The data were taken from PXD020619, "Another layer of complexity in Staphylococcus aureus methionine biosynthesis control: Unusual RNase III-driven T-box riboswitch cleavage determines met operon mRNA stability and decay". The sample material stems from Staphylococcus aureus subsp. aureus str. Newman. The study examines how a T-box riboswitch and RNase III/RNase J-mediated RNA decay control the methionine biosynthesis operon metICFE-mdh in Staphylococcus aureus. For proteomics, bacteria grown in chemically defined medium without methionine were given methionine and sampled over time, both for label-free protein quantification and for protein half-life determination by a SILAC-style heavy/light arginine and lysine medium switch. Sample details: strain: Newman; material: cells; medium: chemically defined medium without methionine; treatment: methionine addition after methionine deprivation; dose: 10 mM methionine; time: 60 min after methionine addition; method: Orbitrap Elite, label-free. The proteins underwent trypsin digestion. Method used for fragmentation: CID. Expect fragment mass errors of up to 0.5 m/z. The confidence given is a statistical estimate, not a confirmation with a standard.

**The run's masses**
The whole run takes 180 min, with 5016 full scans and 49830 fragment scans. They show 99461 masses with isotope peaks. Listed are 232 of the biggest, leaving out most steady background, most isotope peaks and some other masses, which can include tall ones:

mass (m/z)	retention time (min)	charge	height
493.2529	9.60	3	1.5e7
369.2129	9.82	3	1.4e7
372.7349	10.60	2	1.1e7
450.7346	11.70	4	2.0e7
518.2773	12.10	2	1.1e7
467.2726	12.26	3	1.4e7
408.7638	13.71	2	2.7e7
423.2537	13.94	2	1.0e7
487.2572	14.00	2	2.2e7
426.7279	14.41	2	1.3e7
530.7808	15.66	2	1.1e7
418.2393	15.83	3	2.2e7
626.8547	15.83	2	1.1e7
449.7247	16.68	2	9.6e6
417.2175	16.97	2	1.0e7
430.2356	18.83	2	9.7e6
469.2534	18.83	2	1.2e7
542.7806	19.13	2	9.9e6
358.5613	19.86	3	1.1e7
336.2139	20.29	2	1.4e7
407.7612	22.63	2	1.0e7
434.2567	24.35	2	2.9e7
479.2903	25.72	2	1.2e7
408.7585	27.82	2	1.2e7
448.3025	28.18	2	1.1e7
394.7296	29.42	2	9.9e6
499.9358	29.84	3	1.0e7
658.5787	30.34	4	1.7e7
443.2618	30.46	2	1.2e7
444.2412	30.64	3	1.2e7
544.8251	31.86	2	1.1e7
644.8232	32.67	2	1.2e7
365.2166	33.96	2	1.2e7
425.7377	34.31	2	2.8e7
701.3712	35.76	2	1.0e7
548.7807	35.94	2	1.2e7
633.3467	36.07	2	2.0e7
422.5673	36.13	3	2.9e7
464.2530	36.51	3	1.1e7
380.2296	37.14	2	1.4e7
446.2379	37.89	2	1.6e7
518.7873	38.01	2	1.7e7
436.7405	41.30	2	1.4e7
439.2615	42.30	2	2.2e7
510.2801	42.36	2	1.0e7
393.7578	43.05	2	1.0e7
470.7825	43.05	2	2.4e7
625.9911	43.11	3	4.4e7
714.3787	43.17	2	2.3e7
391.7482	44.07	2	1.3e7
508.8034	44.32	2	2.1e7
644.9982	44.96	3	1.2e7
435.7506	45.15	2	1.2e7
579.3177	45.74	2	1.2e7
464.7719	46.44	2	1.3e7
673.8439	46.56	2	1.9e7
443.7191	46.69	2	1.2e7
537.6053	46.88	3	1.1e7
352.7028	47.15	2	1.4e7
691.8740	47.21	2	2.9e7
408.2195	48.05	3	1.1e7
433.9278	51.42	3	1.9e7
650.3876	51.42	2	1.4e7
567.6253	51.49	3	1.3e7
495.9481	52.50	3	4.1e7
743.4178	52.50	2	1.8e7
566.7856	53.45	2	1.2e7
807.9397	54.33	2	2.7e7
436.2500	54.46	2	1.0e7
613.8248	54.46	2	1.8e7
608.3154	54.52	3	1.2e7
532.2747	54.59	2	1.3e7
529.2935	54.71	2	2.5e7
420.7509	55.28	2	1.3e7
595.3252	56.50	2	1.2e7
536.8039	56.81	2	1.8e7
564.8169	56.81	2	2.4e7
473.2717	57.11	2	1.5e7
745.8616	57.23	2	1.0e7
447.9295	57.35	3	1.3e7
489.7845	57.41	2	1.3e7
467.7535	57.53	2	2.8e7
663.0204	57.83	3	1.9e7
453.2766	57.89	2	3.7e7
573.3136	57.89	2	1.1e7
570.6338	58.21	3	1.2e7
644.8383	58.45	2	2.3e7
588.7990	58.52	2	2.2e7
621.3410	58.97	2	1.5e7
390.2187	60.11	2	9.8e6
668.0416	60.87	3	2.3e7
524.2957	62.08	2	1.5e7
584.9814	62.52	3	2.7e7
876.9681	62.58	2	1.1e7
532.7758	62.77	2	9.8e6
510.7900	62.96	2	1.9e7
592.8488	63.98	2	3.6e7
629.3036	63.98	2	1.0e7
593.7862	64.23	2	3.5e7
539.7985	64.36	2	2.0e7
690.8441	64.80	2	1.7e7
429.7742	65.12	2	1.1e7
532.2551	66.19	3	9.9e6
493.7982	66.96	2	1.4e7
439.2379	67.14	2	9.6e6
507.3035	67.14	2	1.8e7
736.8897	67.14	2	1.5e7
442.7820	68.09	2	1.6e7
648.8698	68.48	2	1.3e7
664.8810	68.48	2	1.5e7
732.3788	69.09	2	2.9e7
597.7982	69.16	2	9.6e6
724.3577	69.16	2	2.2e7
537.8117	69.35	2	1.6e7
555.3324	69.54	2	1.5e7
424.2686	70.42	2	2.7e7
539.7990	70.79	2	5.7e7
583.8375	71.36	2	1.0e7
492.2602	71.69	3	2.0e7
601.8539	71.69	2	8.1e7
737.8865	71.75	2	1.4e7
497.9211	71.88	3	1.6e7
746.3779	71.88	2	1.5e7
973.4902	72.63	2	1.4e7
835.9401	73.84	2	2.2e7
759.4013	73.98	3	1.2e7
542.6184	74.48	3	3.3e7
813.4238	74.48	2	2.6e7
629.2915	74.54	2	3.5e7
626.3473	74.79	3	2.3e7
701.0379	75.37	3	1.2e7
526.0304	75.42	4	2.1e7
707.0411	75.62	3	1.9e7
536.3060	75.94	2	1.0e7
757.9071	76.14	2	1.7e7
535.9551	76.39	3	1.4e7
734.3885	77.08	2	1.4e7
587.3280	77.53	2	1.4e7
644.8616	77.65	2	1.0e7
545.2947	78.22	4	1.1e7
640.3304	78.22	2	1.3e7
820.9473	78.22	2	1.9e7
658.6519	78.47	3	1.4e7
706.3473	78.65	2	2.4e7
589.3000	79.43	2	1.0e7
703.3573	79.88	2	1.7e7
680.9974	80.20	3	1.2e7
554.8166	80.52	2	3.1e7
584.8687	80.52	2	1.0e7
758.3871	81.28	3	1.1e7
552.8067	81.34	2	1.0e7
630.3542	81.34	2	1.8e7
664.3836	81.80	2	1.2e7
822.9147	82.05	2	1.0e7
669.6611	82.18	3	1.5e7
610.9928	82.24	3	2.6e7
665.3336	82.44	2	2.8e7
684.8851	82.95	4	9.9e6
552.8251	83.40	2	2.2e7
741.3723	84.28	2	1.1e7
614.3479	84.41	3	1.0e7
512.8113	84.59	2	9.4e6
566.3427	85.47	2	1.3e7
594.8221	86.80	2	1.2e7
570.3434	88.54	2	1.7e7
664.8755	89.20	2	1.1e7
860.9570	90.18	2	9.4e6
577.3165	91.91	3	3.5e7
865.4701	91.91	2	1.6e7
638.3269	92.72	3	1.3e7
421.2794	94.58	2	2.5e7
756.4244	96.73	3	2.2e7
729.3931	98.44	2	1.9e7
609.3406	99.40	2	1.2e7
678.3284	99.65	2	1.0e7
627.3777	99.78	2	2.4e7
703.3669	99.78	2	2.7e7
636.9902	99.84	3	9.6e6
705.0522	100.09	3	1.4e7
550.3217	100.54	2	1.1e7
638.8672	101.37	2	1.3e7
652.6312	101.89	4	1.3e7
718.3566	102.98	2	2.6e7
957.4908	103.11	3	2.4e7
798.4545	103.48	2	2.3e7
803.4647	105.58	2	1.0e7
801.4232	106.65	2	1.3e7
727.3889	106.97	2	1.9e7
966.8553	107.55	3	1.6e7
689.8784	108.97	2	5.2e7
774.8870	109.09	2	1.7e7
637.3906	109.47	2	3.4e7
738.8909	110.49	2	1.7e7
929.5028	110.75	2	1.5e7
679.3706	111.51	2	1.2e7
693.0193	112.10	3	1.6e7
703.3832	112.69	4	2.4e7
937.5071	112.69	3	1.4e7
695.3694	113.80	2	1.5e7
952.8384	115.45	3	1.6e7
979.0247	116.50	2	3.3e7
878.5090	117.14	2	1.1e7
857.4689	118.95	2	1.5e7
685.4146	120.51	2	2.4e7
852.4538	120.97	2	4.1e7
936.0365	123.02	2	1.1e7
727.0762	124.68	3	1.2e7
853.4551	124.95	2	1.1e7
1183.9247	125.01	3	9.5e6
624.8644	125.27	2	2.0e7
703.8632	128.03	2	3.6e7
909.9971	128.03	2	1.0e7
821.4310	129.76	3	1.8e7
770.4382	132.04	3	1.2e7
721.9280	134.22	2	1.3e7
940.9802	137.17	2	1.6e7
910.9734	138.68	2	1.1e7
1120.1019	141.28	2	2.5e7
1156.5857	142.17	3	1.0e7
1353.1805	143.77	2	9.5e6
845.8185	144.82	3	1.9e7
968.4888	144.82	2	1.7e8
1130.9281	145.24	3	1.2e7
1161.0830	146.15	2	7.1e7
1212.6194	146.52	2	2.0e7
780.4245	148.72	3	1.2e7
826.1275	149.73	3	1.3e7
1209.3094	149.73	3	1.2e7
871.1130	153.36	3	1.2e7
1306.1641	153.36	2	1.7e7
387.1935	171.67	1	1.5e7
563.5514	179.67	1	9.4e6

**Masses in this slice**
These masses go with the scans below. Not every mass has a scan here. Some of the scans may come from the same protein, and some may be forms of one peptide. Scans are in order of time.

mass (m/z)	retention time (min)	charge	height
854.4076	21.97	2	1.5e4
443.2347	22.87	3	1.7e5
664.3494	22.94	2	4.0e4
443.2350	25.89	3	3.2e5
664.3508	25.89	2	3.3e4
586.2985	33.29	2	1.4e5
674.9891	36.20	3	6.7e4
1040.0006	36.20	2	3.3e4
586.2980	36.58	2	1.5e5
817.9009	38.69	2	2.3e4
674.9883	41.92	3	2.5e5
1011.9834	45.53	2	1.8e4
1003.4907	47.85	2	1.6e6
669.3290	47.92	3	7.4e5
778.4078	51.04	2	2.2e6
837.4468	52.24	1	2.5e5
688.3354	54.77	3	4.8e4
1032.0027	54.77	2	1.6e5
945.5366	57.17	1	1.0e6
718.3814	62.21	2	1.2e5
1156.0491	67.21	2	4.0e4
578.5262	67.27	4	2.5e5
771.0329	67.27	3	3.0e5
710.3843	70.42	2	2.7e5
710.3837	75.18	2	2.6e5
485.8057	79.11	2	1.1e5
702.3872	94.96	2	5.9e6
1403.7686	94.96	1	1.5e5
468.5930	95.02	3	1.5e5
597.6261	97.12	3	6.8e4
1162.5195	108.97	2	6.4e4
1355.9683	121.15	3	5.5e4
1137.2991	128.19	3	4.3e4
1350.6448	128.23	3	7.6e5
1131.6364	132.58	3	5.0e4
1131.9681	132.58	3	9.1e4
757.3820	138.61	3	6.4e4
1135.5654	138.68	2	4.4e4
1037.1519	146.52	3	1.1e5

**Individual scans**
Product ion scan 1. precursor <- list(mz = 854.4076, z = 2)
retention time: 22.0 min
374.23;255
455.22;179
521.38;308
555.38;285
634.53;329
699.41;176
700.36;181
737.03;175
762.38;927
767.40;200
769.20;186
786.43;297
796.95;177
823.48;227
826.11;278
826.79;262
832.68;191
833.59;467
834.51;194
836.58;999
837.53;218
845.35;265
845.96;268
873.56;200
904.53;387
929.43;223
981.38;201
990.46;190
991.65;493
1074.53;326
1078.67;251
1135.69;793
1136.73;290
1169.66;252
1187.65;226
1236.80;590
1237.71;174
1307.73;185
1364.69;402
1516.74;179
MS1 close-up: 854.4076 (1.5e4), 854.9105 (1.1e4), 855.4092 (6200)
Top candidate: GNTAGATGSSAAQIM[Oxidation]AQR
Conf.: very high
From: Probable transglycosylase IsaA (isaA, A6QK59)
Peak assignments: 374.23 is y3 | 521.38 is y4 | 634.53 is y5 | 762.38 is y6 | 833.59 is y7 | 904.53 is y8 | 991.65 is y9 | 1078.67 is y10 | 1135.69 is y11 | 1236.80 is y12 | 1307.73 is y13 | 1364.69 is y14 | 769.20 is y16²⁺ | 826.11 is y17²⁺ | 1074.53 is b13 | 1187.65 is b14 | 455.22 is b6-NH3 | 555.38 is b7-H2O | 699.41 is b9-H2O | 700.36 is b9-NH3 | 786.43 is b10-H2O | 929.43 is b12-NH3 | 1169.66 is b14-H2O | 1516.74 is b17-NH3 | 845.35 is parent-H2O²⁺ | 834.51 is y7 isotope | 1136.73 is y11 isotope | 1237.71 is y12 isotope

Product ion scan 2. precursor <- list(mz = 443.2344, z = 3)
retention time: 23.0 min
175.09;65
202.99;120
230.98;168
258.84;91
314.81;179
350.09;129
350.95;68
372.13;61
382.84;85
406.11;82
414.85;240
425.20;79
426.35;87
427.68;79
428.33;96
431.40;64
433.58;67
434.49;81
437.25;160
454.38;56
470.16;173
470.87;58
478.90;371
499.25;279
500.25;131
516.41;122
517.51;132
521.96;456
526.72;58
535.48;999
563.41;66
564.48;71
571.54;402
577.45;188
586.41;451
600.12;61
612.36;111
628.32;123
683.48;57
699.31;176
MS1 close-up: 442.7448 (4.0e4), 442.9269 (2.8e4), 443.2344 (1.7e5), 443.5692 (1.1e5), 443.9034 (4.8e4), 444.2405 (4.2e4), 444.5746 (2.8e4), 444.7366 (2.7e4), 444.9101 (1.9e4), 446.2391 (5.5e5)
Top candidate: M[Oxidation]E[Dehydrated]LQQAIANRR
Conf.: high
From: Nitroreductase family protein (NWMN_0773, A0A0H3KBN0)
Peak assignments: 175.09 is y1 | 516.41 is y4 | 258.84 is y4²⁺ | 414.85 is y7²⁺ | 478.90 is y8²⁺ | 535.48 is y9²⁺ | 372.13 is b3 | 628.32 is b5 | 314.81 is b5²⁺ | 699.31 is b6 | 350.09 is b6²⁺ | 577.45 is b10²⁺ | 612.36 is y5-NH3 | 683.48 is y6-NH3 | 499.25 is b9²⁺ or y4-NH3 | 437.25 is parent-H2O³⁺

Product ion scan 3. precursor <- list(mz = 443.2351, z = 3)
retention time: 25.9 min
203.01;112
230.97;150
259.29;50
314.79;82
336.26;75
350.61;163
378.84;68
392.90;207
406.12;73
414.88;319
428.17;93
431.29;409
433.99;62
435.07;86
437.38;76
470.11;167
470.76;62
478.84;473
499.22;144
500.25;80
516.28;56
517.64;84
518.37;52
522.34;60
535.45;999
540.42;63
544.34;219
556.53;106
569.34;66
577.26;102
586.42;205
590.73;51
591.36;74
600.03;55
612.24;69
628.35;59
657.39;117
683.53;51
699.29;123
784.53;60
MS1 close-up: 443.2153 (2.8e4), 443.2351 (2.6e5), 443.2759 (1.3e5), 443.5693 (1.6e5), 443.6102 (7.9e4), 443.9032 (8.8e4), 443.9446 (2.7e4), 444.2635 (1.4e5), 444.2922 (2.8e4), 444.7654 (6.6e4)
The same precursor as scan 2, but 3 min later. The peaks in common include scan 2's b5, b5²⁺, b6, b10²⁺, y4, y7²⁺, y8²⁺ and y9²⁺.
Top candidate: M[Oxidation]E[Dehydrated]LQQAIANRR
Conf.: high
From: Nitroreductase family protein (NWMN_0773, A0A0H3KBN0)
Peak assignments: 516.28 is y4 | 414.88 is y7²⁺ | 478.84 is y8²⁺ | 535.45 is y9²⁺ | 590.73 is y10²⁺ | 628.35 is b5 | 314.79 is b5²⁺ | 699.29 is b6 | 577.26 is b10²⁺ | 428.17 is y3-NH3 | 230.97 is a2 | 350.61 is y6²⁺ or b6²⁺ | 499.22 is b9²⁺ or y4-NH3 | 437.38 is parent-H2O³⁺

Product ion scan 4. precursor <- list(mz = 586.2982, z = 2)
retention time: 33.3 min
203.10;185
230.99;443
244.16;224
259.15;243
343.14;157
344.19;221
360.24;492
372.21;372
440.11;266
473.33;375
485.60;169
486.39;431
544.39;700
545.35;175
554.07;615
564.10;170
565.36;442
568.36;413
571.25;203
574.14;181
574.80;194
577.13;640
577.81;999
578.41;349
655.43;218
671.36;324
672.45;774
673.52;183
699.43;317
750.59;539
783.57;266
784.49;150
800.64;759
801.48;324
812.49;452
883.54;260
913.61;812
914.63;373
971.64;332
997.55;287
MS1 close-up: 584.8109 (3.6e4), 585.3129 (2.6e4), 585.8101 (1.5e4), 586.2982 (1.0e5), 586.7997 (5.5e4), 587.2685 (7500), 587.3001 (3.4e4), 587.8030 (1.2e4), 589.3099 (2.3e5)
Relative to scan 2, this peptide measures about 156.10 Da lighter. Shared peaks include scan 2's b3 and b6. Moved by the same mass: scan 2's y4 to 360.24 (y3 here).
Top candidate: M[Oxidation]E[Dehydrated]LQQAIANR
Conf.: high
From: Nitroreductase family protein (NWMN_0773, A0A0H3KBN0)
Peak assignments: 360.24 is y3 | 473.33 is y4 | 544.39 is y5 | 672.45 is y6 | 800.64 is y7 | 913.61 is y8 | 259.15 is b2 | 372.21 is b3 | 699.43 is b6 | 812.49 is b7 | 883.54 is b8 | 997.55 is b9 | 343.14 is y3-NH3 | 655.43 is y6-NH3 | 783.57 is y7-NH3 | 344.19 is a3 | 577.13 is parent-H2O²⁺ | 545.35 is y5 isotope | 673.52 is y6 isotope | 784.49 is y7-NH3 isotope | 801.48 is y7 isotope | 914.63 is y8 isotope

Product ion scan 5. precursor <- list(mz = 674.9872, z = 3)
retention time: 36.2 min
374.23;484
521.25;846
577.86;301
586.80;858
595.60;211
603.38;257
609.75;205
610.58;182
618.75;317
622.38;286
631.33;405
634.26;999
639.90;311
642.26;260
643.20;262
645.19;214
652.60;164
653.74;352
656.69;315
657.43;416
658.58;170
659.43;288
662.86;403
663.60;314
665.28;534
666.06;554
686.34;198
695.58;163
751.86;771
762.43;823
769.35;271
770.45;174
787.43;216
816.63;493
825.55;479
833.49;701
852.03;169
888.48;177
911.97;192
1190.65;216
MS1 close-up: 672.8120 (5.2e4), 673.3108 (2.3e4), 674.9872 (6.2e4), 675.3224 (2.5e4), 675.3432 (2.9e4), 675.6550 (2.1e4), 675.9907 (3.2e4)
Top candidate: LSNGN[Deamidated]TAGATGSSAAQIM[Oxidation]AQR
Conf.: low
Alternative assignments: LSN[Deamidated]GNTAGATGSSAAQIM[Oxidation]AQR (low)
From: Probable transglycosylase IsaA (isaA, A6QK59)
Peak assignments for the leading candidate: 374.23 is y3 | 521.25 is y4 | 634.26 is y5 | 762.43 is y6 | 833.49 is y7 | 618.75 is y12²⁺ | 911.97 is y19²⁺ | 659.43 is b7 | 787.43 is b9 | 888.48 is b10 | 1190.65 is b14 | 595.60 is b14²⁺ | 631.33 is b15²⁺ | 695.58 is b16²⁺ | 751.86 is b17²⁺ | 825.55 is b18²⁺ | 642.26 is b7-NH3 | 586.80 is b14-H2O²⁺ | 622.38 is b15-H2O²⁺ | 686.34 is b16-H2O²⁺ | 816.63 is b18-H2O²⁺ | 852.03 is b19-H2O²⁺ | 769.35 is b9-H2O or y16²⁺

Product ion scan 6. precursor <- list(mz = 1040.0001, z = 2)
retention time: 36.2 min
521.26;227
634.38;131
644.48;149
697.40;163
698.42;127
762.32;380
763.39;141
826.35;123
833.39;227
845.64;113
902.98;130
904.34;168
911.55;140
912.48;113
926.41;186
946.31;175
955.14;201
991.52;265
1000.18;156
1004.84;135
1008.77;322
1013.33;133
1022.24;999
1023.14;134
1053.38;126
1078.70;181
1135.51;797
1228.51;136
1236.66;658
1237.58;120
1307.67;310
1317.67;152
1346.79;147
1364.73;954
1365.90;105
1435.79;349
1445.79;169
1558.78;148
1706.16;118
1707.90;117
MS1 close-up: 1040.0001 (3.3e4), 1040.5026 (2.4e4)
Compared with scan 1, the neutral mass is about 371.18 Da heavier. The peaks in common include that scan's y7, y8, y9, y10, y11, y12, y13 and y14. Moved by the same mass, divided by the ion's charge: that scan's b13 to 1445.79 (b16 here), b14 to 1558.78 (b17 here), y16²⁺ to 955.14 (y20²⁺ here).
Top candidate: [Carbamidomethyl]-LSNGNTAGATGSSAAQIM[Oxidation]AQR
Conf.: moderate
From: Probable transglycosylase IsaA (isaA, A6QK59), if the peptide is right
Peak assignments: 521.26 is y4 | 634.38 is y5 | 762.32 is y6 | 833.39 is y7 | 904.34 is y8 | 991.52 is y9 | 1078.70 is y10 | 1135.51 is y11 | 1236.66 is y12 | 1307.67 is y13 | 1364.73 is y14 | 1435.79 is y15 | 1707.90 is y18 | 911.55 is y19²⁺ | 955.14 is y20²⁺ | 644.48 is b6 | 1317.67 is b15 | 1445.79 is b16 | 1558.78 is b17 | 845.64 is y18-H2O²⁺ | 697.40 is b7-H2O | 826.35 is b9-NH3 | 926.41 is b10-H2O | 1228.51 is b14-H2O | 763.39 is y6 isotope | 1237.58 is y12 isotope | 1365.90 is y14 isotope

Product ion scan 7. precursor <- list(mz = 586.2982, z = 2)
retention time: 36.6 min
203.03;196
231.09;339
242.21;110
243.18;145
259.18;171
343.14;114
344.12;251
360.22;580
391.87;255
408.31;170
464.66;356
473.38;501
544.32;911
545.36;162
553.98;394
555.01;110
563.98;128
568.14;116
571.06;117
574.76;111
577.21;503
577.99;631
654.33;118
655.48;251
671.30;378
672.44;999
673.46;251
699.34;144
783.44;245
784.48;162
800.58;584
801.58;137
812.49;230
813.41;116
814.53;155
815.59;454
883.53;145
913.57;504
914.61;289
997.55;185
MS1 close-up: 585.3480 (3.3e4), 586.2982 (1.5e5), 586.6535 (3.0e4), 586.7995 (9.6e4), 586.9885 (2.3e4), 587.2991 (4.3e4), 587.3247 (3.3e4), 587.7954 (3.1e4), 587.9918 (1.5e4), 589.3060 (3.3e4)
Same precursor as scan 4, but 3 min later. The peaks in common include scan 4's b8, b9, y3, y4, y5, y6, y7 and y8.
Top candidate: M[Oxidation]E[Dehydrated]LQQAIANR
Conf.: high
From: Nitroreductase family protein (NWMN_0773, A0A0H3KBN0)
Peak assignments: 360.22 is y3 | 473.38 is y4 | 544.32 is y5 | 672.44 is y6 | 800.58 is y7 | 913.57 is y8 | 259.18 is b2 | 699.34 is b6 | 812.49 is b7 | 883.53 is b8 | 997.55 is b9 | 343.14 is y3-NH3 | 655.48 is y6-NH3 | 783.44 is y7-NH3 | 231.09 is a2 | 344.12 is a3 | 577.21 is parent-H2O²⁺ | 545.36 is y5 isotope | 673.46 is y6 isotope | 784.48 is y7-NH3 isotope | 801.58 is y7 isotope | 813.41 is b7 isotope | 914.61 is y8 isotope

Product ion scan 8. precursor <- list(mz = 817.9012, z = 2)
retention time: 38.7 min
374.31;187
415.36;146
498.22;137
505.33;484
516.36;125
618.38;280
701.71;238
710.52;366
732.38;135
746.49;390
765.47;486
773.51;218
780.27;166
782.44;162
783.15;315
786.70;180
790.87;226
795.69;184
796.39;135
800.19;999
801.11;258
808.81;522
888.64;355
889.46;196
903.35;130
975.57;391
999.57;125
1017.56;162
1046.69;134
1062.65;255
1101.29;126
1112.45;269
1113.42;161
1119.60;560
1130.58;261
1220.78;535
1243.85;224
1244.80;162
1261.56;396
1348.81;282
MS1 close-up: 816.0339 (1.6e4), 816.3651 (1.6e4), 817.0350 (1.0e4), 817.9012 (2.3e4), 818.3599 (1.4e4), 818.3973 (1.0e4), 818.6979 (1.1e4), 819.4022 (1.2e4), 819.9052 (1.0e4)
Top candidate: NTAGATGSSAAQIMAQR
Conf.: very high
From: Probable transglycosylase IsaA (isaA, A6QK59)
Peak assignments: 374.31 is y3 | 505.33 is y4 | 618.38 is y5 | 746.49 is y6 | 888.64 is y8 | 975.57 is y9 | 1062.65 is y10 | 1119.60 is y11 | 1220.78 is y12 | 1348.81 is y14 | 710.52 is y15²⁺ | 415.36 is b5 | 516.36 is b6 | 1017.56 is b12 | 1130.58 is b13 | 1261.56 is b14 | 498.22 is b6-H2O | 999.57 is b12-H2O | 808.81 is parent-H2O²⁺

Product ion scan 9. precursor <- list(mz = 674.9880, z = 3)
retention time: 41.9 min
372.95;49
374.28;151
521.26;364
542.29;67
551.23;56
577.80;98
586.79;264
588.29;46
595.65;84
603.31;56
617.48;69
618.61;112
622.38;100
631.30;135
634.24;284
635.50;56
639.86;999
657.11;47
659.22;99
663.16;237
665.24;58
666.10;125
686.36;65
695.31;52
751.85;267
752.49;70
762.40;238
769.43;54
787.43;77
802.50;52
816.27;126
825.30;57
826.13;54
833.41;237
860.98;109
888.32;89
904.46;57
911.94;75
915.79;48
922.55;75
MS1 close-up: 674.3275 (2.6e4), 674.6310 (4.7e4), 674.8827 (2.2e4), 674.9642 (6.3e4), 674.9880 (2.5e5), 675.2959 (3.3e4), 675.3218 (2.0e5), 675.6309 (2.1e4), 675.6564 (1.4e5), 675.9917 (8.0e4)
Compared with scan 1, the neutral mass is about 315.14 Da heavier. Recurring here: that scan's y3, y4, y5, y6, y7 and y8.
Top candidate: LSN[Deamidated]GNTAGATGSSAAQIM[Oxidation]AQR
Conf.: moderate
Alternative assignments: LSNGN[Deamidated]TAGATGSSAAQIM[Oxidation]AQR (very low)
From: Probable transglycosylase IsaA (isaA, A6QK59)
Peak assignments for the leading candidate: 374.28 is y3 | 521.26 is y4 | 634.24 is y5 | 762.40 is y6 | 833.41 is y7 | 904.46 is y8 | 618.61 is y12²⁺ | 911.94 is y19²⁺ | 588.29 is b6 | 659.22 is b7 | 787.43 is b9 | 888.32 is b10 | 595.65 is b14²⁺ | 695.31 is b16²⁺ | 751.85 is b17²⁺ | 860.98 is b19²⁺ | 586.79 is b14-H2O²⁺ | 622.38 is b15-H2O²⁺ | 686.36 is b16-H2O²⁺ | 631.30 is b15²⁺ or a7 | 816.27 is b18-H2O²⁺ or y7-NH3

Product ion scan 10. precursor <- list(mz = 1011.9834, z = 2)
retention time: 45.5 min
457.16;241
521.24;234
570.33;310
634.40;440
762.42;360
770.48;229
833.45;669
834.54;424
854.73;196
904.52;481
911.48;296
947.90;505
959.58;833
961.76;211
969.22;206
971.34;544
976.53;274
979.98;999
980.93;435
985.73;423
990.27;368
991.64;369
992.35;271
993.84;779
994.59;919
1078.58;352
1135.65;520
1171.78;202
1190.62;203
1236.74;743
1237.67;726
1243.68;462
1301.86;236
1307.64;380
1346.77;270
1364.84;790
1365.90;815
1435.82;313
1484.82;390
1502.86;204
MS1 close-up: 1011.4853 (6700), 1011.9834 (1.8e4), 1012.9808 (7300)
Relative to scan 1, this peptide measures about 315.15 Da heavier. The peaks in common include that scan's y7, y8, y9, y10, y11, y12, y13 and y14. Moved by the same mass: scan 1's b14 to 1502.86 (b17 here).
Top candidate: LSN[Deamidated]GNTAGATGSSAAQIM[Oxidation]AQR
Conf.: moderate
Alternative assignments: LSNGN[Deamidated]TAGATGSSAAQIM[Oxidation]AQR (very low)
From: Probable transglycosylase IsaA (isaA, A6QK59)
Peak assignments for the leading candidate: 521.24 is y4 | 634.40 is y5 | 762.42 is y6 | 833.45 is y7 | 904.52 is y8 | 991.64 is y9 | 1078.58 is y10 | 1135.65 is y11 | 1236.74 is y12 | 1307.64 is y13 | 1364.84 is y14 | 1435.82 is y15 | 854.73 is y18²⁺ | 1190.62 is b14 | 1502.86 is b17 | 1346.77 is y14-H2O | 570.33 is b6-H2O | 770.48 is b9-NH3 | 834.54 is y7 isotope | 1237.67 is y12 isotope | 1365.90 is y14 isotope

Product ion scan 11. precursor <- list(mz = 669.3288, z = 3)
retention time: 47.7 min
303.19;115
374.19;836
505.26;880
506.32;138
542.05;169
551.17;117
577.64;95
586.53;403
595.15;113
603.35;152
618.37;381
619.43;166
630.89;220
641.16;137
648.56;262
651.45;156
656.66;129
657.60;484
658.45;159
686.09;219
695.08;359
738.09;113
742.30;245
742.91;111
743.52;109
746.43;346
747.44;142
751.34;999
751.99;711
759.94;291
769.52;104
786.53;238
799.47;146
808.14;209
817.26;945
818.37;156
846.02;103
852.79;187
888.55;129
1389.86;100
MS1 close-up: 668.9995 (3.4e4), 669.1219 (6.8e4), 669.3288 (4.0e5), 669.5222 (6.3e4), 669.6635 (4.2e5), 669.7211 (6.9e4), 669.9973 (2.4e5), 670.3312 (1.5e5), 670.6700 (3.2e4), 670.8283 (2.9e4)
Relative to scan 8, the neutral mass is about 371.18 Da heavier. Recurring here: scan 8's y3, y4, y5, y6 and y8. Moved by the same mass: that scan's b5 to 786.53 (b9 here).
Top candidate: LSNGNTAGATGSSAAQIMAQR
Conf.: very high
From: Probable transglycosylase IsaA (isaA, A6QK59)
Peak assignments: 303.19 is y2 | 374.19 is y3 | 505.26 is y4 | 618.37 is y5 | 746.43 is y6 | 888.55 is y8 | 786.53 is b9 | 595.15 is b14²⁺ | 630.89 is b15²⁺ | 695.08 is b16²⁺ | 751.34 is b17²⁺ | 852.79 is b19²⁺ | 799.47 is y7-H2O | 769.52 is b9-NH3 | 586.53 is b14-H2O²⁺ | 686.09 is b16-H2O²⁺ | 742.30 is b17-H2O²⁺ | 808.14 is b18-H2O²⁺ | 817.26 is y7 or b18²⁺ | 506.32 is y4 isotope | 619.43 is y5 isotope | 747.44 is y6 isotope

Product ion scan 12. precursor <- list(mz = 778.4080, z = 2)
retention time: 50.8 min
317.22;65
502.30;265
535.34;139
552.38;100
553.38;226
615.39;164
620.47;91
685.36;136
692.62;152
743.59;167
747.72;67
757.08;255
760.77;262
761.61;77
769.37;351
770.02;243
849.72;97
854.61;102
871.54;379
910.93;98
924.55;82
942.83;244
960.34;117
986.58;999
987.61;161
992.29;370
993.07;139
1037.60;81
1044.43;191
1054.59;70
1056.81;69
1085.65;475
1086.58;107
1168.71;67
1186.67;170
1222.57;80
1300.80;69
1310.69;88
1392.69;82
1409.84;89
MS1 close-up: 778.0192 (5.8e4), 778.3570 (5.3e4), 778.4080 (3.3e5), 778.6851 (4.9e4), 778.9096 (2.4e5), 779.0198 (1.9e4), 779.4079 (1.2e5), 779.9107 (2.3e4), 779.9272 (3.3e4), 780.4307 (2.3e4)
Top candidate: GPTNTVDQQINAAVK
Conf.: very high
From: Probable transglycosylase IsaA (isaA, A6QK59)
Peak assignments: 317.22 is y3 | 502.30 is y5 | 615.39 is y6 | 743.59 is y7 | 871.54 is y8 | 986.58 is y9 | 1085.65 is y10 | 1186.67 is y11 | 1300.80 is y12 | 685.36 is b7 | 1054.59 is b10 | 1310.69 is b13 | 1409.84 is b14 | 854.61 is y8-NH3 | 692.62 is y13-H2O²⁺ | 552.38 is b6-H2O | 553.38 is b6-NH3 | 1037.60 is b10-NH3 | 1222.57 is b12-NH3 | 1392.69 is b14-NH3 | 769.37 is parent-H2O²⁺ | 987.61 is y9 isotope | 1086.58 is y10 isotope

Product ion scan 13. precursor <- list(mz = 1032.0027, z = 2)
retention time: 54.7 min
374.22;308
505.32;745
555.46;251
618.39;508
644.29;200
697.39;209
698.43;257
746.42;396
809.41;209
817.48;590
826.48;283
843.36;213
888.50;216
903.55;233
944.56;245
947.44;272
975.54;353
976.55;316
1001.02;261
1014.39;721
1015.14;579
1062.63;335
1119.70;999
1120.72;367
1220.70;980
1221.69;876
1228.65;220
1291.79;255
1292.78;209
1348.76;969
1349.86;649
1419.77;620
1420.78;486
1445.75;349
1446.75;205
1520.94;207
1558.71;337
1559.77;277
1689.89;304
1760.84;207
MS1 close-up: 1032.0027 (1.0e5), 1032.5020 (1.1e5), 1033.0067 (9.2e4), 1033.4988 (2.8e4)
Compared with scan 11, the neutral mass is about 57.03 Da heavier. Recurring here: scan 11's y3, y4, y5, y6 and y8. Shifted by that mass: scan 11's b9 to 843.36.
Top candidate: [Carbamidomethyl]-LSNGNTAGATGSSAAQIMAQR
Conf.: moderate
From: Probable transglycosylase IsaA (isaA, A6QK59), if the peptide is right
Peak assignments: 374.22 is y3 | 505.32 is y4 | 618.39 is y5 | 746.42 is y6 | 817.48 is y7 | 888.50 is y8 | 975.54 is y9 | 1062.63 is y10 | 1119.70 is y11 | 1220.70 is y12 | 1291.79 is y13 | 1348.76 is y14 | 1419.77 is y15 | 1520.94 is y16 | 903.55 is y19²⁺ | 947.44 is y20²⁺ | 644.29 is b6 | 843.36 is b9 | 944.56 is b10 | 1445.75 is b16 | 1558.71 is b17 | 1689.89 is b18 | 1760.84 is b19 | 697.39 is b7-H2O | 698.43 is b7-NH3 | 826.48 is b9-NH3 | 1228.65 is b14-H2O | 1120.72 is y11 isotope | 1221.69 is y12 isotope | 1292.78 is y13 isotope | 1349.86 is y14 isotope | 1420.78 is y15 isotope | 1446.75 is b16 isotope | 1559.77 is b17 isotope

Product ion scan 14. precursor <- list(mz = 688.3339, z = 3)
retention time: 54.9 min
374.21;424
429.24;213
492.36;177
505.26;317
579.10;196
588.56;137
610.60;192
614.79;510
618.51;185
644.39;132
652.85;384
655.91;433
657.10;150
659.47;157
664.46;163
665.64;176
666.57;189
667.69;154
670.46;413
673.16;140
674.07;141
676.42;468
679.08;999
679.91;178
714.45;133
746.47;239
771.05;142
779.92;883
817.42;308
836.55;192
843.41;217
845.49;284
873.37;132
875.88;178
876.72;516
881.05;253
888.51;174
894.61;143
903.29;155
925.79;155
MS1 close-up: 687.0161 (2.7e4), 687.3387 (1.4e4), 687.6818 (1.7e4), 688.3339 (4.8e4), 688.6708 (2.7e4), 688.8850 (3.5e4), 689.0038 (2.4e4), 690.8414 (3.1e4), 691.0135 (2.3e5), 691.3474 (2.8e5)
Compared with scan 11, this peptide measures about 57.02 Da heavier. Shared peaks include that scan's y3, y4, y6 and y8. Shifted by that mass, divided by the ion's charge: scan 11's b9 to 843.41, b15²⁺ to 659.47, b17²⁺ to 779.92, b19²⁺ to 881.05.
Top candidate: [Carbamidomethyl]-LSNGNTAGATGSSAAQIMAQR
Conf.: moderate
From: Probable transglycosylase IsaA (isaA, A6QK59), if the peptide is right
Peak assignments: 374.21 is y3 | 505.26 is y4 | 746.47 is y6 | 817.42 is y7 | 888.51 is y8 | 903.29 is y19²⁺ | 429.24 is b4 | 644.39 is b6 | 843.41 is b9 | 588.56 is b13²⁺ | 659.47 is b15²⁺ | 779.92 is b17²⁺ | 845.49 is b18²⁺ | 881.05 is b19²⁺ | 894.61 is y19-H2O²⁺ | 492.36 is b11-H2O²⁺ | 614.79 is b14-H2O²⁺ | 714.45 is b16-H2O²⁺ | 771.05 is b17-H2O²⁺ | 836.55 is b18-H2O²⁺

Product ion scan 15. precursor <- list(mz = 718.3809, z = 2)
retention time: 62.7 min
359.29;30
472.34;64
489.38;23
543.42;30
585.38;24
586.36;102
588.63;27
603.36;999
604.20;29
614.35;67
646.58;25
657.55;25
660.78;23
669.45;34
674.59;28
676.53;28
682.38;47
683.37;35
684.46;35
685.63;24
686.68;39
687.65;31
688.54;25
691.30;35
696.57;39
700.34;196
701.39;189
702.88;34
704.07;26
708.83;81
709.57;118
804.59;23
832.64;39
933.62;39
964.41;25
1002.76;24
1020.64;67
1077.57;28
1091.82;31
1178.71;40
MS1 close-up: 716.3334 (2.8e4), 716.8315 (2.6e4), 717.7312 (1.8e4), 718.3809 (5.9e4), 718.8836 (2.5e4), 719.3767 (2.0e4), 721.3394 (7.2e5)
Top candidate: TGVSASTW[Dioxidation]AAIIAR
Conf.: high
From: Probable transglycosylase IsaA (isaA, A6QK59)
Peak assignments: 359.29 is y3 | 472.34 is y4 | 543.42 is y5 | 614.35 is y6 | 832.64 is y7 | 933.62 is y8 | 1020.64 is y9 | 1178.71 is y11 | 964.41 is b10 | 1077.57 is b11 | 586.36 is b7-H2O | 709.57 is parent-H2O²⁺

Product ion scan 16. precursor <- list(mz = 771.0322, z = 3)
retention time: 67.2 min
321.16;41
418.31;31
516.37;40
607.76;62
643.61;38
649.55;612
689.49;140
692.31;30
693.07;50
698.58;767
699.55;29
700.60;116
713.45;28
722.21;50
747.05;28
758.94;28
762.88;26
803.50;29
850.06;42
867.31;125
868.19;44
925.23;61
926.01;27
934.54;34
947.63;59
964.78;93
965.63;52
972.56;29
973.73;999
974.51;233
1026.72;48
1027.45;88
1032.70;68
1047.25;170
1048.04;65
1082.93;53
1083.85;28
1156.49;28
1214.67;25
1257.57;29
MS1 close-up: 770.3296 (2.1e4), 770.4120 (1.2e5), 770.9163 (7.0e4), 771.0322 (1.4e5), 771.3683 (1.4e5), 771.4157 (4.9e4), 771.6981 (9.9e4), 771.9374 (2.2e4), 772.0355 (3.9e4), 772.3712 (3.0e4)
Top candidate: FAFPNELDKQQC[Carbamidomethyl]HYDAVTK
Conf.: very high
From: Nitroreductase family protein (NWMN_0773, A0A0H3KBN0)
Peak assignments: 418.31 is y4 | 689.49 is y11²⁺ | 747.05 is y12²⁺ | 803.50 is y13²⁺ | 925.23 is y15²⁺ | 973.73 is y16²⁺ | 649.55 is y16³⁺ | 1047.25 is y17²⁺ | 698.58 is y17³⁺ | 934.54 is b8 | 947.63 is b15²⁺ | 1032.70 is b17²⁺ | 964.78 is y16-H2O²⁺ or y16-NH3²⁺

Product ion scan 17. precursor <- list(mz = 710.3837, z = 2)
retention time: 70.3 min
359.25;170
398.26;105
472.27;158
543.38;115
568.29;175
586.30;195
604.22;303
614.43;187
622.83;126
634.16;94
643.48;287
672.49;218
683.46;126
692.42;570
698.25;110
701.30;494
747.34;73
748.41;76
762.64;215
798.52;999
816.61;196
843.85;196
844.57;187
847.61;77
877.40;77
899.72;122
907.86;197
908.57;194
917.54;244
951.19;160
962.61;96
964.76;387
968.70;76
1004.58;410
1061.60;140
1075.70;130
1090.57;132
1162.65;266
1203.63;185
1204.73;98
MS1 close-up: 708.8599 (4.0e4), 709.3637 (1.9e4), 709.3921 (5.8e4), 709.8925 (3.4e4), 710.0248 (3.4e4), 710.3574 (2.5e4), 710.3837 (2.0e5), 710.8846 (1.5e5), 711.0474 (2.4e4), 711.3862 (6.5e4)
Against scan 15, this peptide measures about 15.99 Da lighter. The peaks in common include that scan's y3, y4, y5 and y6. Moved by the same mass: scan 15's b11 to 1061.60, y7 to 816.61, y8 to 917.54, y9 to 1004.58, y11 to 1162.65.
Top candidate: TGVSASTW[Oxidation]AAIIAR
Conf.: high
From: Probable transglycosylase IsaA (isaA, A6QK59)
Peak assignments: 359.25 is y3 | 472.27 is y4 | 543.38 is y5 | 614.43 is y6 | 816.61 is y7 | 917.54 is y8 | 1004.58 is y9 | 1075.70 is y10 | 1162.65 is y11 | 604.22 is b7 | 877.40 is b9 | 1061.60 is b11 | 398.26 is b5-H2O | 586.30 is b7-H2O | 701.30 is parent-H2O²⁺

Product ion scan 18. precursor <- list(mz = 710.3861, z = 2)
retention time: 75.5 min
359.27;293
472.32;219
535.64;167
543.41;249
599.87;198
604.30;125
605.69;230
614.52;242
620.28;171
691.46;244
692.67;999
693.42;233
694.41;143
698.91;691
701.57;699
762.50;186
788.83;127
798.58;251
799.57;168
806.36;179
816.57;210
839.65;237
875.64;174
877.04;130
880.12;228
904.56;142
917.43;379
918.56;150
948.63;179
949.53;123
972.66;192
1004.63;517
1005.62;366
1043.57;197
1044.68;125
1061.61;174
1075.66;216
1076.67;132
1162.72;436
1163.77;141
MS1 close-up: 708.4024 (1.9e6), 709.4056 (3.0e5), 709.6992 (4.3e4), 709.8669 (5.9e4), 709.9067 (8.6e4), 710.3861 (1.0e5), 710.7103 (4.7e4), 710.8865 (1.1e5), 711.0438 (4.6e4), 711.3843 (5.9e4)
Same precursor as scan 17, but 5 min later. The peaks in common include scan 17's y4, y5, y6, y7, y8, y9, y10 and y11.
Top candidate: TGVSASTW[Oxidation]AAIIAR
Conf.: high
From: Probable transglycosylase IsaA (isaA, A6QK59)
Peak assignments: 359.27 is y3 | 472.32 is y4 | 543.41 is y5 | 614.52 is y6 | 816.57 is y7 | 917.43 is y8 | 1004.63 is y9 | 1075.66 is y10 | 1162.72 is y11 | 604.30 is b7 | 806.36 is b8 | 948.63 is b10 | 1061.61 is b11 | 1043.57 is b11-H2O | 701.57 is parent-H2O²⁺ | 918.56 is y8 isotope | 949.53 is b10 isotope | 1005.62 is y9 isotope | 1044.68 is b11-H2O isotope | 1076.67 is y10 isotope | 1163.77 is y11 isotope

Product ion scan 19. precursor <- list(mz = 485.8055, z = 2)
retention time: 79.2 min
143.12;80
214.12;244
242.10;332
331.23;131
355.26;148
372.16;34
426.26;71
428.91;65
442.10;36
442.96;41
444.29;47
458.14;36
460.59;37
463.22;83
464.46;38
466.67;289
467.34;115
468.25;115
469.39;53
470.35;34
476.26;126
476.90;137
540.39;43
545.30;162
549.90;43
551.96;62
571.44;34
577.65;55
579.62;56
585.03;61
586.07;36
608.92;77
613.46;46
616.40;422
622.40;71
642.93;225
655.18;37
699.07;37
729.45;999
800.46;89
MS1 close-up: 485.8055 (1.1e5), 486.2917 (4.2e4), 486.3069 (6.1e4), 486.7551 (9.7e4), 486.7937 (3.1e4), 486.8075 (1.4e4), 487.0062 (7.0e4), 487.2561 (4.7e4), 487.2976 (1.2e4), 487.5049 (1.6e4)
Top candidate: [Carbamidomethyl]-LAIATLGVR
Conf.: moderate
From: Acid sugar phosphatase (nagD, Q99VE8), if the peptide is right
Peak assignments: 331.23 is y3 | 444.29 is y4 | 545.30 is y5 | 616.40 is y6 | 729.45 is y7 | 800.46 is y8 | 242.10 is b2 | 355.26 is b3 | 426.26 is b4 | 622.40 is b6-H2O | 143.12 is a1 | 214.12 is a2 | 476.90 is parent-H2O²⁺

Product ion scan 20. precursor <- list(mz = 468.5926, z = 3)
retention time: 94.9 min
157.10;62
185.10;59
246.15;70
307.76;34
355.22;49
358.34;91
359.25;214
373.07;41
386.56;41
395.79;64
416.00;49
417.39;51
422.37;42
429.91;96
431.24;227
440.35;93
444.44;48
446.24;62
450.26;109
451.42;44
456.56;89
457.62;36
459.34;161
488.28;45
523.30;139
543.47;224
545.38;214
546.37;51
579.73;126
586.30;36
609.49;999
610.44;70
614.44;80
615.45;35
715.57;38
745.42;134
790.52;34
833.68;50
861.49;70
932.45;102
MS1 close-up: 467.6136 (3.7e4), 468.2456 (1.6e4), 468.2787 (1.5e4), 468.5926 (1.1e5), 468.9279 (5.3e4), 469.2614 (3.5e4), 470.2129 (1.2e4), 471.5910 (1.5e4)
Against scan 17, the neutral mass is about 16.00 Da lighter. Recurring here: scan 17's y3, y5 and y6. Shifted by that mass: that scan's b9 to 861.49.
Top candidate: TGVSASTWAAIIAR
Conf.: very high
From: Probable transglycosylase IsaA (isaA, A6QK59)
Peak assignments: 246.15 is y2 | 359.25 is y3 | 543.47 is y5 | 614.44 is y6 | 307.76 is y6²⁺ | 790.52 is b8 | 395.79 is b8²⁺ | 861.49 is b9 | 431.24 is b9²⁺ | 932.45 is b10 | 523.30 is b11²⁺ | 579.73 is b12²⁺ | 157.10 is y1-H2O | 586.30 is b7-H2O | 422.37 is b9-H2O²⁺

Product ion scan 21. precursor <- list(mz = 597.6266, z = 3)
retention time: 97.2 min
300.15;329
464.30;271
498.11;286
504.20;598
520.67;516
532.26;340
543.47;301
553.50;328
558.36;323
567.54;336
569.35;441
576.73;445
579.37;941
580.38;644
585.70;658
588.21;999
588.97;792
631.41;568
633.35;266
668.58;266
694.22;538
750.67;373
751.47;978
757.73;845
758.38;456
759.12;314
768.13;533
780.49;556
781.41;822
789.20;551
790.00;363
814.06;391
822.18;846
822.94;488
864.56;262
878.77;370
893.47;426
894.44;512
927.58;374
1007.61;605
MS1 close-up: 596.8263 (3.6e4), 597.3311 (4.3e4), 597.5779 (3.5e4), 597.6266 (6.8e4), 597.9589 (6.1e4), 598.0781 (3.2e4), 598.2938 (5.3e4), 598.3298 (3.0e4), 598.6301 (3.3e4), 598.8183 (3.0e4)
Top candidate: DM[Oxidation]HIDDALLYQAIEK
Conf.: high
From: Nitroreductase family protein (NWMN_0773, A0A0H3KBN0)
Peak assignments: 588.21 is y5 | 751.47 is y6 | 864.56 is y7 | 464.30 is b8²⁺ | 520.67 is b9²⁺ | 758.38 is b13²⁺

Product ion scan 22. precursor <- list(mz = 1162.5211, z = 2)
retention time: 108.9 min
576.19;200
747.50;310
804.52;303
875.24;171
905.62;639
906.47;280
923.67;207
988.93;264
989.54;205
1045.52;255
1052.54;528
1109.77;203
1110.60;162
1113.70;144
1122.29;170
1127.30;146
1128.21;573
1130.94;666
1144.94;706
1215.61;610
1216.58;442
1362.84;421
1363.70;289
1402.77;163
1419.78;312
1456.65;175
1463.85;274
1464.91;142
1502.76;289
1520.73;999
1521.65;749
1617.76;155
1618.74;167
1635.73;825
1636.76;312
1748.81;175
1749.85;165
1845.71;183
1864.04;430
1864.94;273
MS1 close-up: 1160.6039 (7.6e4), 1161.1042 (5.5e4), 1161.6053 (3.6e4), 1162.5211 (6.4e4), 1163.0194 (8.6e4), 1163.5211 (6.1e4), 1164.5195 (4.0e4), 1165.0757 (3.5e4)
Top candidate: AYLIDLDGTM[Oxidation]YM[Oxidation]GTDEIDGAK
Conf.: very high
From: Acid sugar phosphatase (nagD, Q99VE8)
Peak assignments: 747.50 is y7 | 905.62 is y9 | 1052.54 is y10 | 1215.61 is y11 | 1362.84 is y12 | 1463.85 is y13 | 1520.73 is y14 | 1635.73 is y15 | 1748.81 is y16 | 875.24 is y16²⁺ | 1864.04 is y17 | 988.93 is y18²⁺ | 1045.52 is y19²⁺ | 1127.30 is y20²⁺ | 804.52 is b7 | 1109.77 is b10 | 1419.78 is b12 | 1502.76 is y14-H2O | 1617.76 is y15-H2O | 923.67 is y17-H2O²⁺ | 1402.77 is b12-NH3 | 906.47 is y9 isotope | 1110.60 is b10 isotope | 1216.58 is y11 isotope | 1363.70 is y12 isotope | 1464.91 is y13 isotope | 1521.65 is y14 isotope | 1636.76 is y15 isotope | 1749.85 is y16 isotope | 1864.94 is y17 isotope

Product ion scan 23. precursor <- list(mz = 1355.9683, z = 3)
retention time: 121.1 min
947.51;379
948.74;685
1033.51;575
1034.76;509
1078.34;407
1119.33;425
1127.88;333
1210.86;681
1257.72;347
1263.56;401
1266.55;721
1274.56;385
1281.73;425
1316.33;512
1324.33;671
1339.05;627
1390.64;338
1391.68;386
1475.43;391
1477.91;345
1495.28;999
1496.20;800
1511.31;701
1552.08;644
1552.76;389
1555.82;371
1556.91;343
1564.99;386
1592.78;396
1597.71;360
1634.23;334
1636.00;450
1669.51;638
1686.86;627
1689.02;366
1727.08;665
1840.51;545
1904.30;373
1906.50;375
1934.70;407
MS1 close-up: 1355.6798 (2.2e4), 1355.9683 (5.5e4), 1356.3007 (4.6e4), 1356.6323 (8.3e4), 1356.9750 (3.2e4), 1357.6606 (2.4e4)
Top candidate: none found

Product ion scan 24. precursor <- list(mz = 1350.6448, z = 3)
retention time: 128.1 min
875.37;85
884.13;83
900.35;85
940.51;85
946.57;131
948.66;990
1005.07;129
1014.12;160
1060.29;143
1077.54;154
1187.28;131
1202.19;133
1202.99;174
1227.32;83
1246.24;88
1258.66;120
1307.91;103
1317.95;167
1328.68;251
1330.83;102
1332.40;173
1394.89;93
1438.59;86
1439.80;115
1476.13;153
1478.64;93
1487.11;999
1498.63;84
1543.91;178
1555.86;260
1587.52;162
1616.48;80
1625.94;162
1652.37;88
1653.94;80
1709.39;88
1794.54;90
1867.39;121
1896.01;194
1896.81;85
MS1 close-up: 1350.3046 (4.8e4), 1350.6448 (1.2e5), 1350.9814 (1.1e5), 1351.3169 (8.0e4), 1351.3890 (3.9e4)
Top candidate: ESNGQVNAYNPSGASGLFQTMPGWGPTNTVDQQINAAVK via the M+1 peak
Conf.: moderate
Alternative assignments: ESN[Deamidated]GQVNAYNPSGASGLFQTMPGWGPTNTVDQQINAAVK (very low)
From: Probable transglycosylase IsaA (isaA, A6QK59)
Peak assignments for the leading candidate: 1498.63 is y14 | 1555.86 is y15 | 1896.01 is y18 | 948.66 is y18²⁺ | 1014.12 is y19²⁺ | 1202.19 is y22²⁺ | 1258.66 is y23²⁺ | 1330.83 is y25²⁺ | 1394.89 is y27²⁺ | 1438.59 is y28²⁺ | 1487.11 is y29²⁺ | 1543.91 is y30²⁺ | 1653.94 is b32²⁺ | 1005.07 is y19-H2O²⁺ | 1616.48 is y31-H2O²⁺ | 1077.54 is b10 or b21²⁺ | 1896.81 is y18 isotope

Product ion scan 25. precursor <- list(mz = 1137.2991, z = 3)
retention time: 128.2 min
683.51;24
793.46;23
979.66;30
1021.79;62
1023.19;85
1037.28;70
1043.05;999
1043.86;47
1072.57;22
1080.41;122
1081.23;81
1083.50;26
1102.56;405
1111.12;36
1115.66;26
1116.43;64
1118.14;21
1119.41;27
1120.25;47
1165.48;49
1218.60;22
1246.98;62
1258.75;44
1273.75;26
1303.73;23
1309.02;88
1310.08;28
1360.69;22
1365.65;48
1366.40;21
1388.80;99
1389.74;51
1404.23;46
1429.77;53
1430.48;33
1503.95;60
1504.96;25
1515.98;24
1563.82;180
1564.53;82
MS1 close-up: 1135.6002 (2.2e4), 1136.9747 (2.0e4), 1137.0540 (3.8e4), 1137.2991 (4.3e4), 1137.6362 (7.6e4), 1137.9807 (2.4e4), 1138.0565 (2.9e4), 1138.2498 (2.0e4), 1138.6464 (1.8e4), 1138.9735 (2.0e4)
Top candidate: GLLPGNGAITSVVSVSTGVSPQ[Deamidated]FIGKPEPIIM[Oxidation]VK
Conf.: very low
Alternative assignments: GLLPGNGAITSVVSVSTGVSPQ[Deamidated]FIGKP[Oxidation]EPIIMVK (very low); GLLPGNGAITSVVSVSTGVSPQ[Deamidated]FIGKPEP[Oxidation]IIMVK (very low); GLLPGNGAITSVVSVSTGVSP[Oxidation]Q[Deamidated]FIGKPEPIIMVK (very low)
From: Acid sugar phosphatase (nagD, Q99VE8), if the peptide is right
Peak assignments for the leading candidate: 979.66 is y18²⁺ | 1023.19 is y19²⁺ | 1072.57 is y20²⁺ | 1116.43 is y21²⁺ | 1258.75 is y24²⁺ | 1309.02 is y25²⁺ | 1429.77 is y28²⁺ | 1563.82 is y31²⁺ | 1043.05 is y31³⁺ | 793.46 is b9 | 1080.41 is b12 | 1081.23 is b12 isotope

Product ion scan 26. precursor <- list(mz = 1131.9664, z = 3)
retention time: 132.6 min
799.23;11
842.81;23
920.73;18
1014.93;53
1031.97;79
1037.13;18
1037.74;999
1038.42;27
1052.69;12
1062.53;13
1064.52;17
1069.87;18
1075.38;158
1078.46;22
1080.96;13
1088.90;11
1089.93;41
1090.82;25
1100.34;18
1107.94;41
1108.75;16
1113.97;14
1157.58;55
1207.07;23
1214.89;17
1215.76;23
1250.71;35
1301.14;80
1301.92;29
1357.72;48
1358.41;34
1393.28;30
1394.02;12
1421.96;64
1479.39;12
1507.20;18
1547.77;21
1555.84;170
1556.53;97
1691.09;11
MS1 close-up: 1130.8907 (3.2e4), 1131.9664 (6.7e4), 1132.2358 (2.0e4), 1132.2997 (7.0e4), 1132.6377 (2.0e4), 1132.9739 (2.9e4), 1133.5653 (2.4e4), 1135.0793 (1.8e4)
Top candidate: GLLPGNGAITSVVSVSTGVSPQ[Deamidated]FIGKPEPIIMVK
Conf.: moderate
From: Acid sugar phosphatase (nagD, Q99VE8), if the peptide is right
Peak assignments: 1014.93 is y19²⁺ | 1157.58 is y22²⁺ | 1207.07 is y23²⁺ | 1250.71 is y24²⁺ | 1301.14 is y25²⁺ | 1357.72 is y26²⁺ | 1393.28 is y27²⁺ | 1421.96 is y28²⁺ | 1555.84 is y31²⁺ | 1037.74 is y31³⁺ | 1075.38 is y32³⁺

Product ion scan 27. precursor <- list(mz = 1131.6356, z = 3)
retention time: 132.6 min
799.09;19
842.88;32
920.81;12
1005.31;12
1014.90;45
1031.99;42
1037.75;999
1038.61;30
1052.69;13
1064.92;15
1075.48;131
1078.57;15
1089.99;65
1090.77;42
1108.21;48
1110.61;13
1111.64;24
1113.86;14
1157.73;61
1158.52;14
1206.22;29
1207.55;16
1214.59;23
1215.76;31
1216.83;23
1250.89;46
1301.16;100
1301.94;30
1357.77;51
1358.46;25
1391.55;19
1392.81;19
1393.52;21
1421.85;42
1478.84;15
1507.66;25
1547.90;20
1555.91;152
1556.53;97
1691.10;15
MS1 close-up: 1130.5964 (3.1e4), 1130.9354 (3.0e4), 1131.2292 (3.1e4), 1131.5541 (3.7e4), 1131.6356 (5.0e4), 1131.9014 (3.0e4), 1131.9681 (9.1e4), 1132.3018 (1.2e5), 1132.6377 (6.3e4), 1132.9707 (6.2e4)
Top candidate: GLLPGNGAITSVVSVSTGVSPQFIGKPEPIIMVK
Conf.: low
From: Acid sugar phosphatase (nagD, Q99VE8), if the peptide is right
Peak assignments: 1111.64 is y10 | 1014.90 is y19²⁺ | 1301.16 is y25²⁺

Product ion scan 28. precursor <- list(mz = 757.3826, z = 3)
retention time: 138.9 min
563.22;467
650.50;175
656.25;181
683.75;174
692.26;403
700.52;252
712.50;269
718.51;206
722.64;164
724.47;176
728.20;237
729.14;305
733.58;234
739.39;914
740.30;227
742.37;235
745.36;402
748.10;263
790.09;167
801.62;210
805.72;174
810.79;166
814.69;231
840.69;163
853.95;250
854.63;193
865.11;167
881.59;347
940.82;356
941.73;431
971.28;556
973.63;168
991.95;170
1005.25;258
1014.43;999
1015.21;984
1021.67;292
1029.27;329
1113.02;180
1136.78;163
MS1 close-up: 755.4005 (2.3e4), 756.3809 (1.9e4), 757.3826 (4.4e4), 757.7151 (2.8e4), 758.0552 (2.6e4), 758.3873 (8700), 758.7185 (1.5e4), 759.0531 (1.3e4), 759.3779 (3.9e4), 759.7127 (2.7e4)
Top candidate: KDEVLAGFLYLTDLEGDM[Oxidation]PK
Conf.: high
From: Nitroreductase family protein (NWMN_0773, A0A0H3KBN0)
Peak assignments: 563.22 is y5 | 692.26 is y6 | 1021.67 is y9 | 656.25 is b6 | 973.63 is b9 | 733.58 is b13²⁺ | 790.09 is b14²⁺ | 854.63 is b15²⁺ | 940.82 is b17²⁺ | 724.47 is b13-H2O²⁺ | 1014.43 is y18²⁺ or b18²⁺

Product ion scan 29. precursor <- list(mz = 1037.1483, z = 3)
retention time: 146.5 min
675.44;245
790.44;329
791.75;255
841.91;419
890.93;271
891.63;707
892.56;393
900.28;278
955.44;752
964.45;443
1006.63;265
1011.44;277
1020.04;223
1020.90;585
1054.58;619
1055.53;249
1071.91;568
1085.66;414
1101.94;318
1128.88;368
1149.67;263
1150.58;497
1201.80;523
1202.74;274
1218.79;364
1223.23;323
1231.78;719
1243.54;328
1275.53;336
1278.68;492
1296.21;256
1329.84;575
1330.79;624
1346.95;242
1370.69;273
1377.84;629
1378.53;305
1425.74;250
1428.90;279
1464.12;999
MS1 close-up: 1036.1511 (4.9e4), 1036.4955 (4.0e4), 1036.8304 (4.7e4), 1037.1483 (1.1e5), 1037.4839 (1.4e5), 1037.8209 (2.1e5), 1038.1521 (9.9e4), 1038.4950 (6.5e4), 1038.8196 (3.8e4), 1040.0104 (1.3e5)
Top candidate: ALGDYEYEEIENRVVQFYTDLNTDGR
Conf.: high
From: Probable DNA-directed RNA polymerase subunit delta (rpoE, A6QIX2)
Peak assignments: 675.44 is y6 | 790.44 is y7 | 891.63 is y8 | 1054.58 is y9 | 1201.80 is y10 | 1329.84 is y11 | 1428.90 is y12 | 964.45 is y16²⁺ | 1020.90 is y17²⁺ | 1149.67 is y19²⁺ | 955.44 is b16²⁺ | 1425.74 is y23-H2O²⁺ | 890.93 is b15²⁺ or y15-H2O²⁺ | 892.56 is y8 isotope | 1055.53 is y9 isotope | 1202.74 is y10 isotope

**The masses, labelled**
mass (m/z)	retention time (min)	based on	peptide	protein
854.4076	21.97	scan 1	GNTAGATGSSAAQIM[Oxidation]AQR	isaA
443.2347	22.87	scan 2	M[Oxidation]E[Dehydrated]LQQAIANRR	Nitroreductase family protein (A0A0H3KBN0)
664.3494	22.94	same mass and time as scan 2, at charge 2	M[Oxidation]E[Dehydrated]LQQAIANRR	Nitroreductase family protein (A0A0H3KBN0)
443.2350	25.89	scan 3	M[Oxidation]E[Dehydrated]LQQAIANRR	Nitroreductase family protein (A0A0H3KBN0)
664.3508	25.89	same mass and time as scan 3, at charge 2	M[Oxidation]E[Dehydrated]LQQAIANRR	Nitroreductase family protein (A0A0H3KBN0)
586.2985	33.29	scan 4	M[Oxidation]E[Dehydrated]LQQAIANR	Nitroreductase family protein (A0A0H3KBN0)
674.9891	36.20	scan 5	LSNGN[Deamidated]TAGATGSSAAQIM[Oxidation]AQR (site uncertain)	isaA
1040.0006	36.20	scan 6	[Carbamidomethyl]-LSNGNTAGATGSSAAQIM[Oxidation]AQR (uncertain)	isaA, if the peptide is right
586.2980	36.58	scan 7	M[Oxidation]E[Dehydrated]LQQAIANR	Nitroreductase family protein (A0A0H3KBN0)
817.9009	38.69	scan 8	NTAGATGSSAAQIMAQR	isaA
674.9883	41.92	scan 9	LSN[Deamidated]GNTAGATGSSAAQIM[Oxidation]AQR (site uncertain)	isaA
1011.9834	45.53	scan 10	LSN[Deamidated]GNTAGATGSSAAQIM[Oxidation]AQR (site uncertain)	isaA
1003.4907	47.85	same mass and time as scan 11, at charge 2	LSNGNTAGATGSSAAQIMAQR	isaA
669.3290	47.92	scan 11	LSNGNTAGATGSSAAQIMAQR	isaA
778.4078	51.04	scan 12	GPTNTVDQQINAAVK	isaA
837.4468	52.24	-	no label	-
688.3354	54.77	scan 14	[Carbamidomethyl]-LSNGNTAGATGSSAAQIMAQR (uncertain)	isaA, if the peptide is right
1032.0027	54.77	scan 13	[Carbamidomethyl]-LSNGNTAGATGSSAAQIMAQR (uncertain)	isaA, if the peptide is right
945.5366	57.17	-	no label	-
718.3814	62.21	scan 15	TGVSASTW[Dioxidation]AAIIAR	isaA
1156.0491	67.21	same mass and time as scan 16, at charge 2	FAFPNELDKQQC[Carbamidomethyl]HYDAVTK	Nitroreductase family protein (A0A0H3KBN0)
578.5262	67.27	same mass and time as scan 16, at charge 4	FAFPNELDKQQC[Carbamidomethyl]HYDAVTK	Nitroreductase family protein (A0A0H3KBN0)
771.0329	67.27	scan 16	FAFPNELDKQQC[Carbamidomethyl]HYDAVTK	Nitroreductase family protein (A0A0H3KBN0)
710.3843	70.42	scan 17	TGVSASTW[Oxidation]AAIIAR	isaA
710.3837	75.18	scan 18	TGVSASTW[Oxidation]AAIIAR	isaA
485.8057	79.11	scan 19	[Carbamidomethyl]-LAIATLGVR (uncertain)	nagD, if the peptide is right
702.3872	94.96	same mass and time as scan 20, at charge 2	TGVSASTWAAIIAR	isaA
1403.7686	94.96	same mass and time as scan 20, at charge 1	TGVSASTWAAIIAR	isaA
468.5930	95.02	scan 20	TGVSASTWAAIIAR	isaA
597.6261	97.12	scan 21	DM[Oxidation]HIDDALLYQAIEK	Nitroreductase family protein (A0A0H3KBN0)
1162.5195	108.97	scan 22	AYLIDLDGTM[Oxidation]YM[Oxidation]GTDEIDGAK	nagD
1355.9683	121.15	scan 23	no label	-
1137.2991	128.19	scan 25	GLLPGNGAITSVVSVSTGVSPQ[Deamidated]FIGKPEPIIM[Oxidation]VK (only a guess)	nagD, if the peptide is right
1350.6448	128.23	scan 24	ESNGQVNAYNPSGASGLFQTMPGWGPTNTVDQQINAAVK via the M+1 peak (modification uncertain)	isaA
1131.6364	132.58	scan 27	GLLPGNGAITSVVSVSTGVSPQFIGKPEPIIMVK (uncertain)	nagD, if the peptide is right
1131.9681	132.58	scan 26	GLLPGNGAITSVVSVSTGVSPQ[Deamidated]FIGKPEPIIMVK (uncertain)	nagD, if the peptide is right
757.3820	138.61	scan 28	KDEVLAGFLYLTDLEGDM[Oxidation]PK	Nitroreductase family protein (A0A0H3KBN0)
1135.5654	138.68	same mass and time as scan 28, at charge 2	KDEVLAGFLYLTDLEGDM[Oxidation]PK	Nitroreductase family protein (A0A0H3KBN0)
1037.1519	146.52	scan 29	ALGDYEYEEIENRVVQFYTDLNTDGR	rpoE

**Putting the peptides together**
- Scans 1, 5, 8, 9, 10, 11, 12, 15, 17, 18, 20 and 24: 6 peptides of Probable transglycosylase IsaA (isaA, A6QK59). These scans cover residues 148-221 of its 233 residues. Scans 6, 13 and 14 may belong here too.
- Scans 2, 3, 4, 7, 16, 21 and 28: 5 peptides of Nitroreductase family protein (NWMN_0773, A0A0H3KBN0). These scans cover residues 1-11, 19-33, 66-84 and 148-167 of its 179 residues.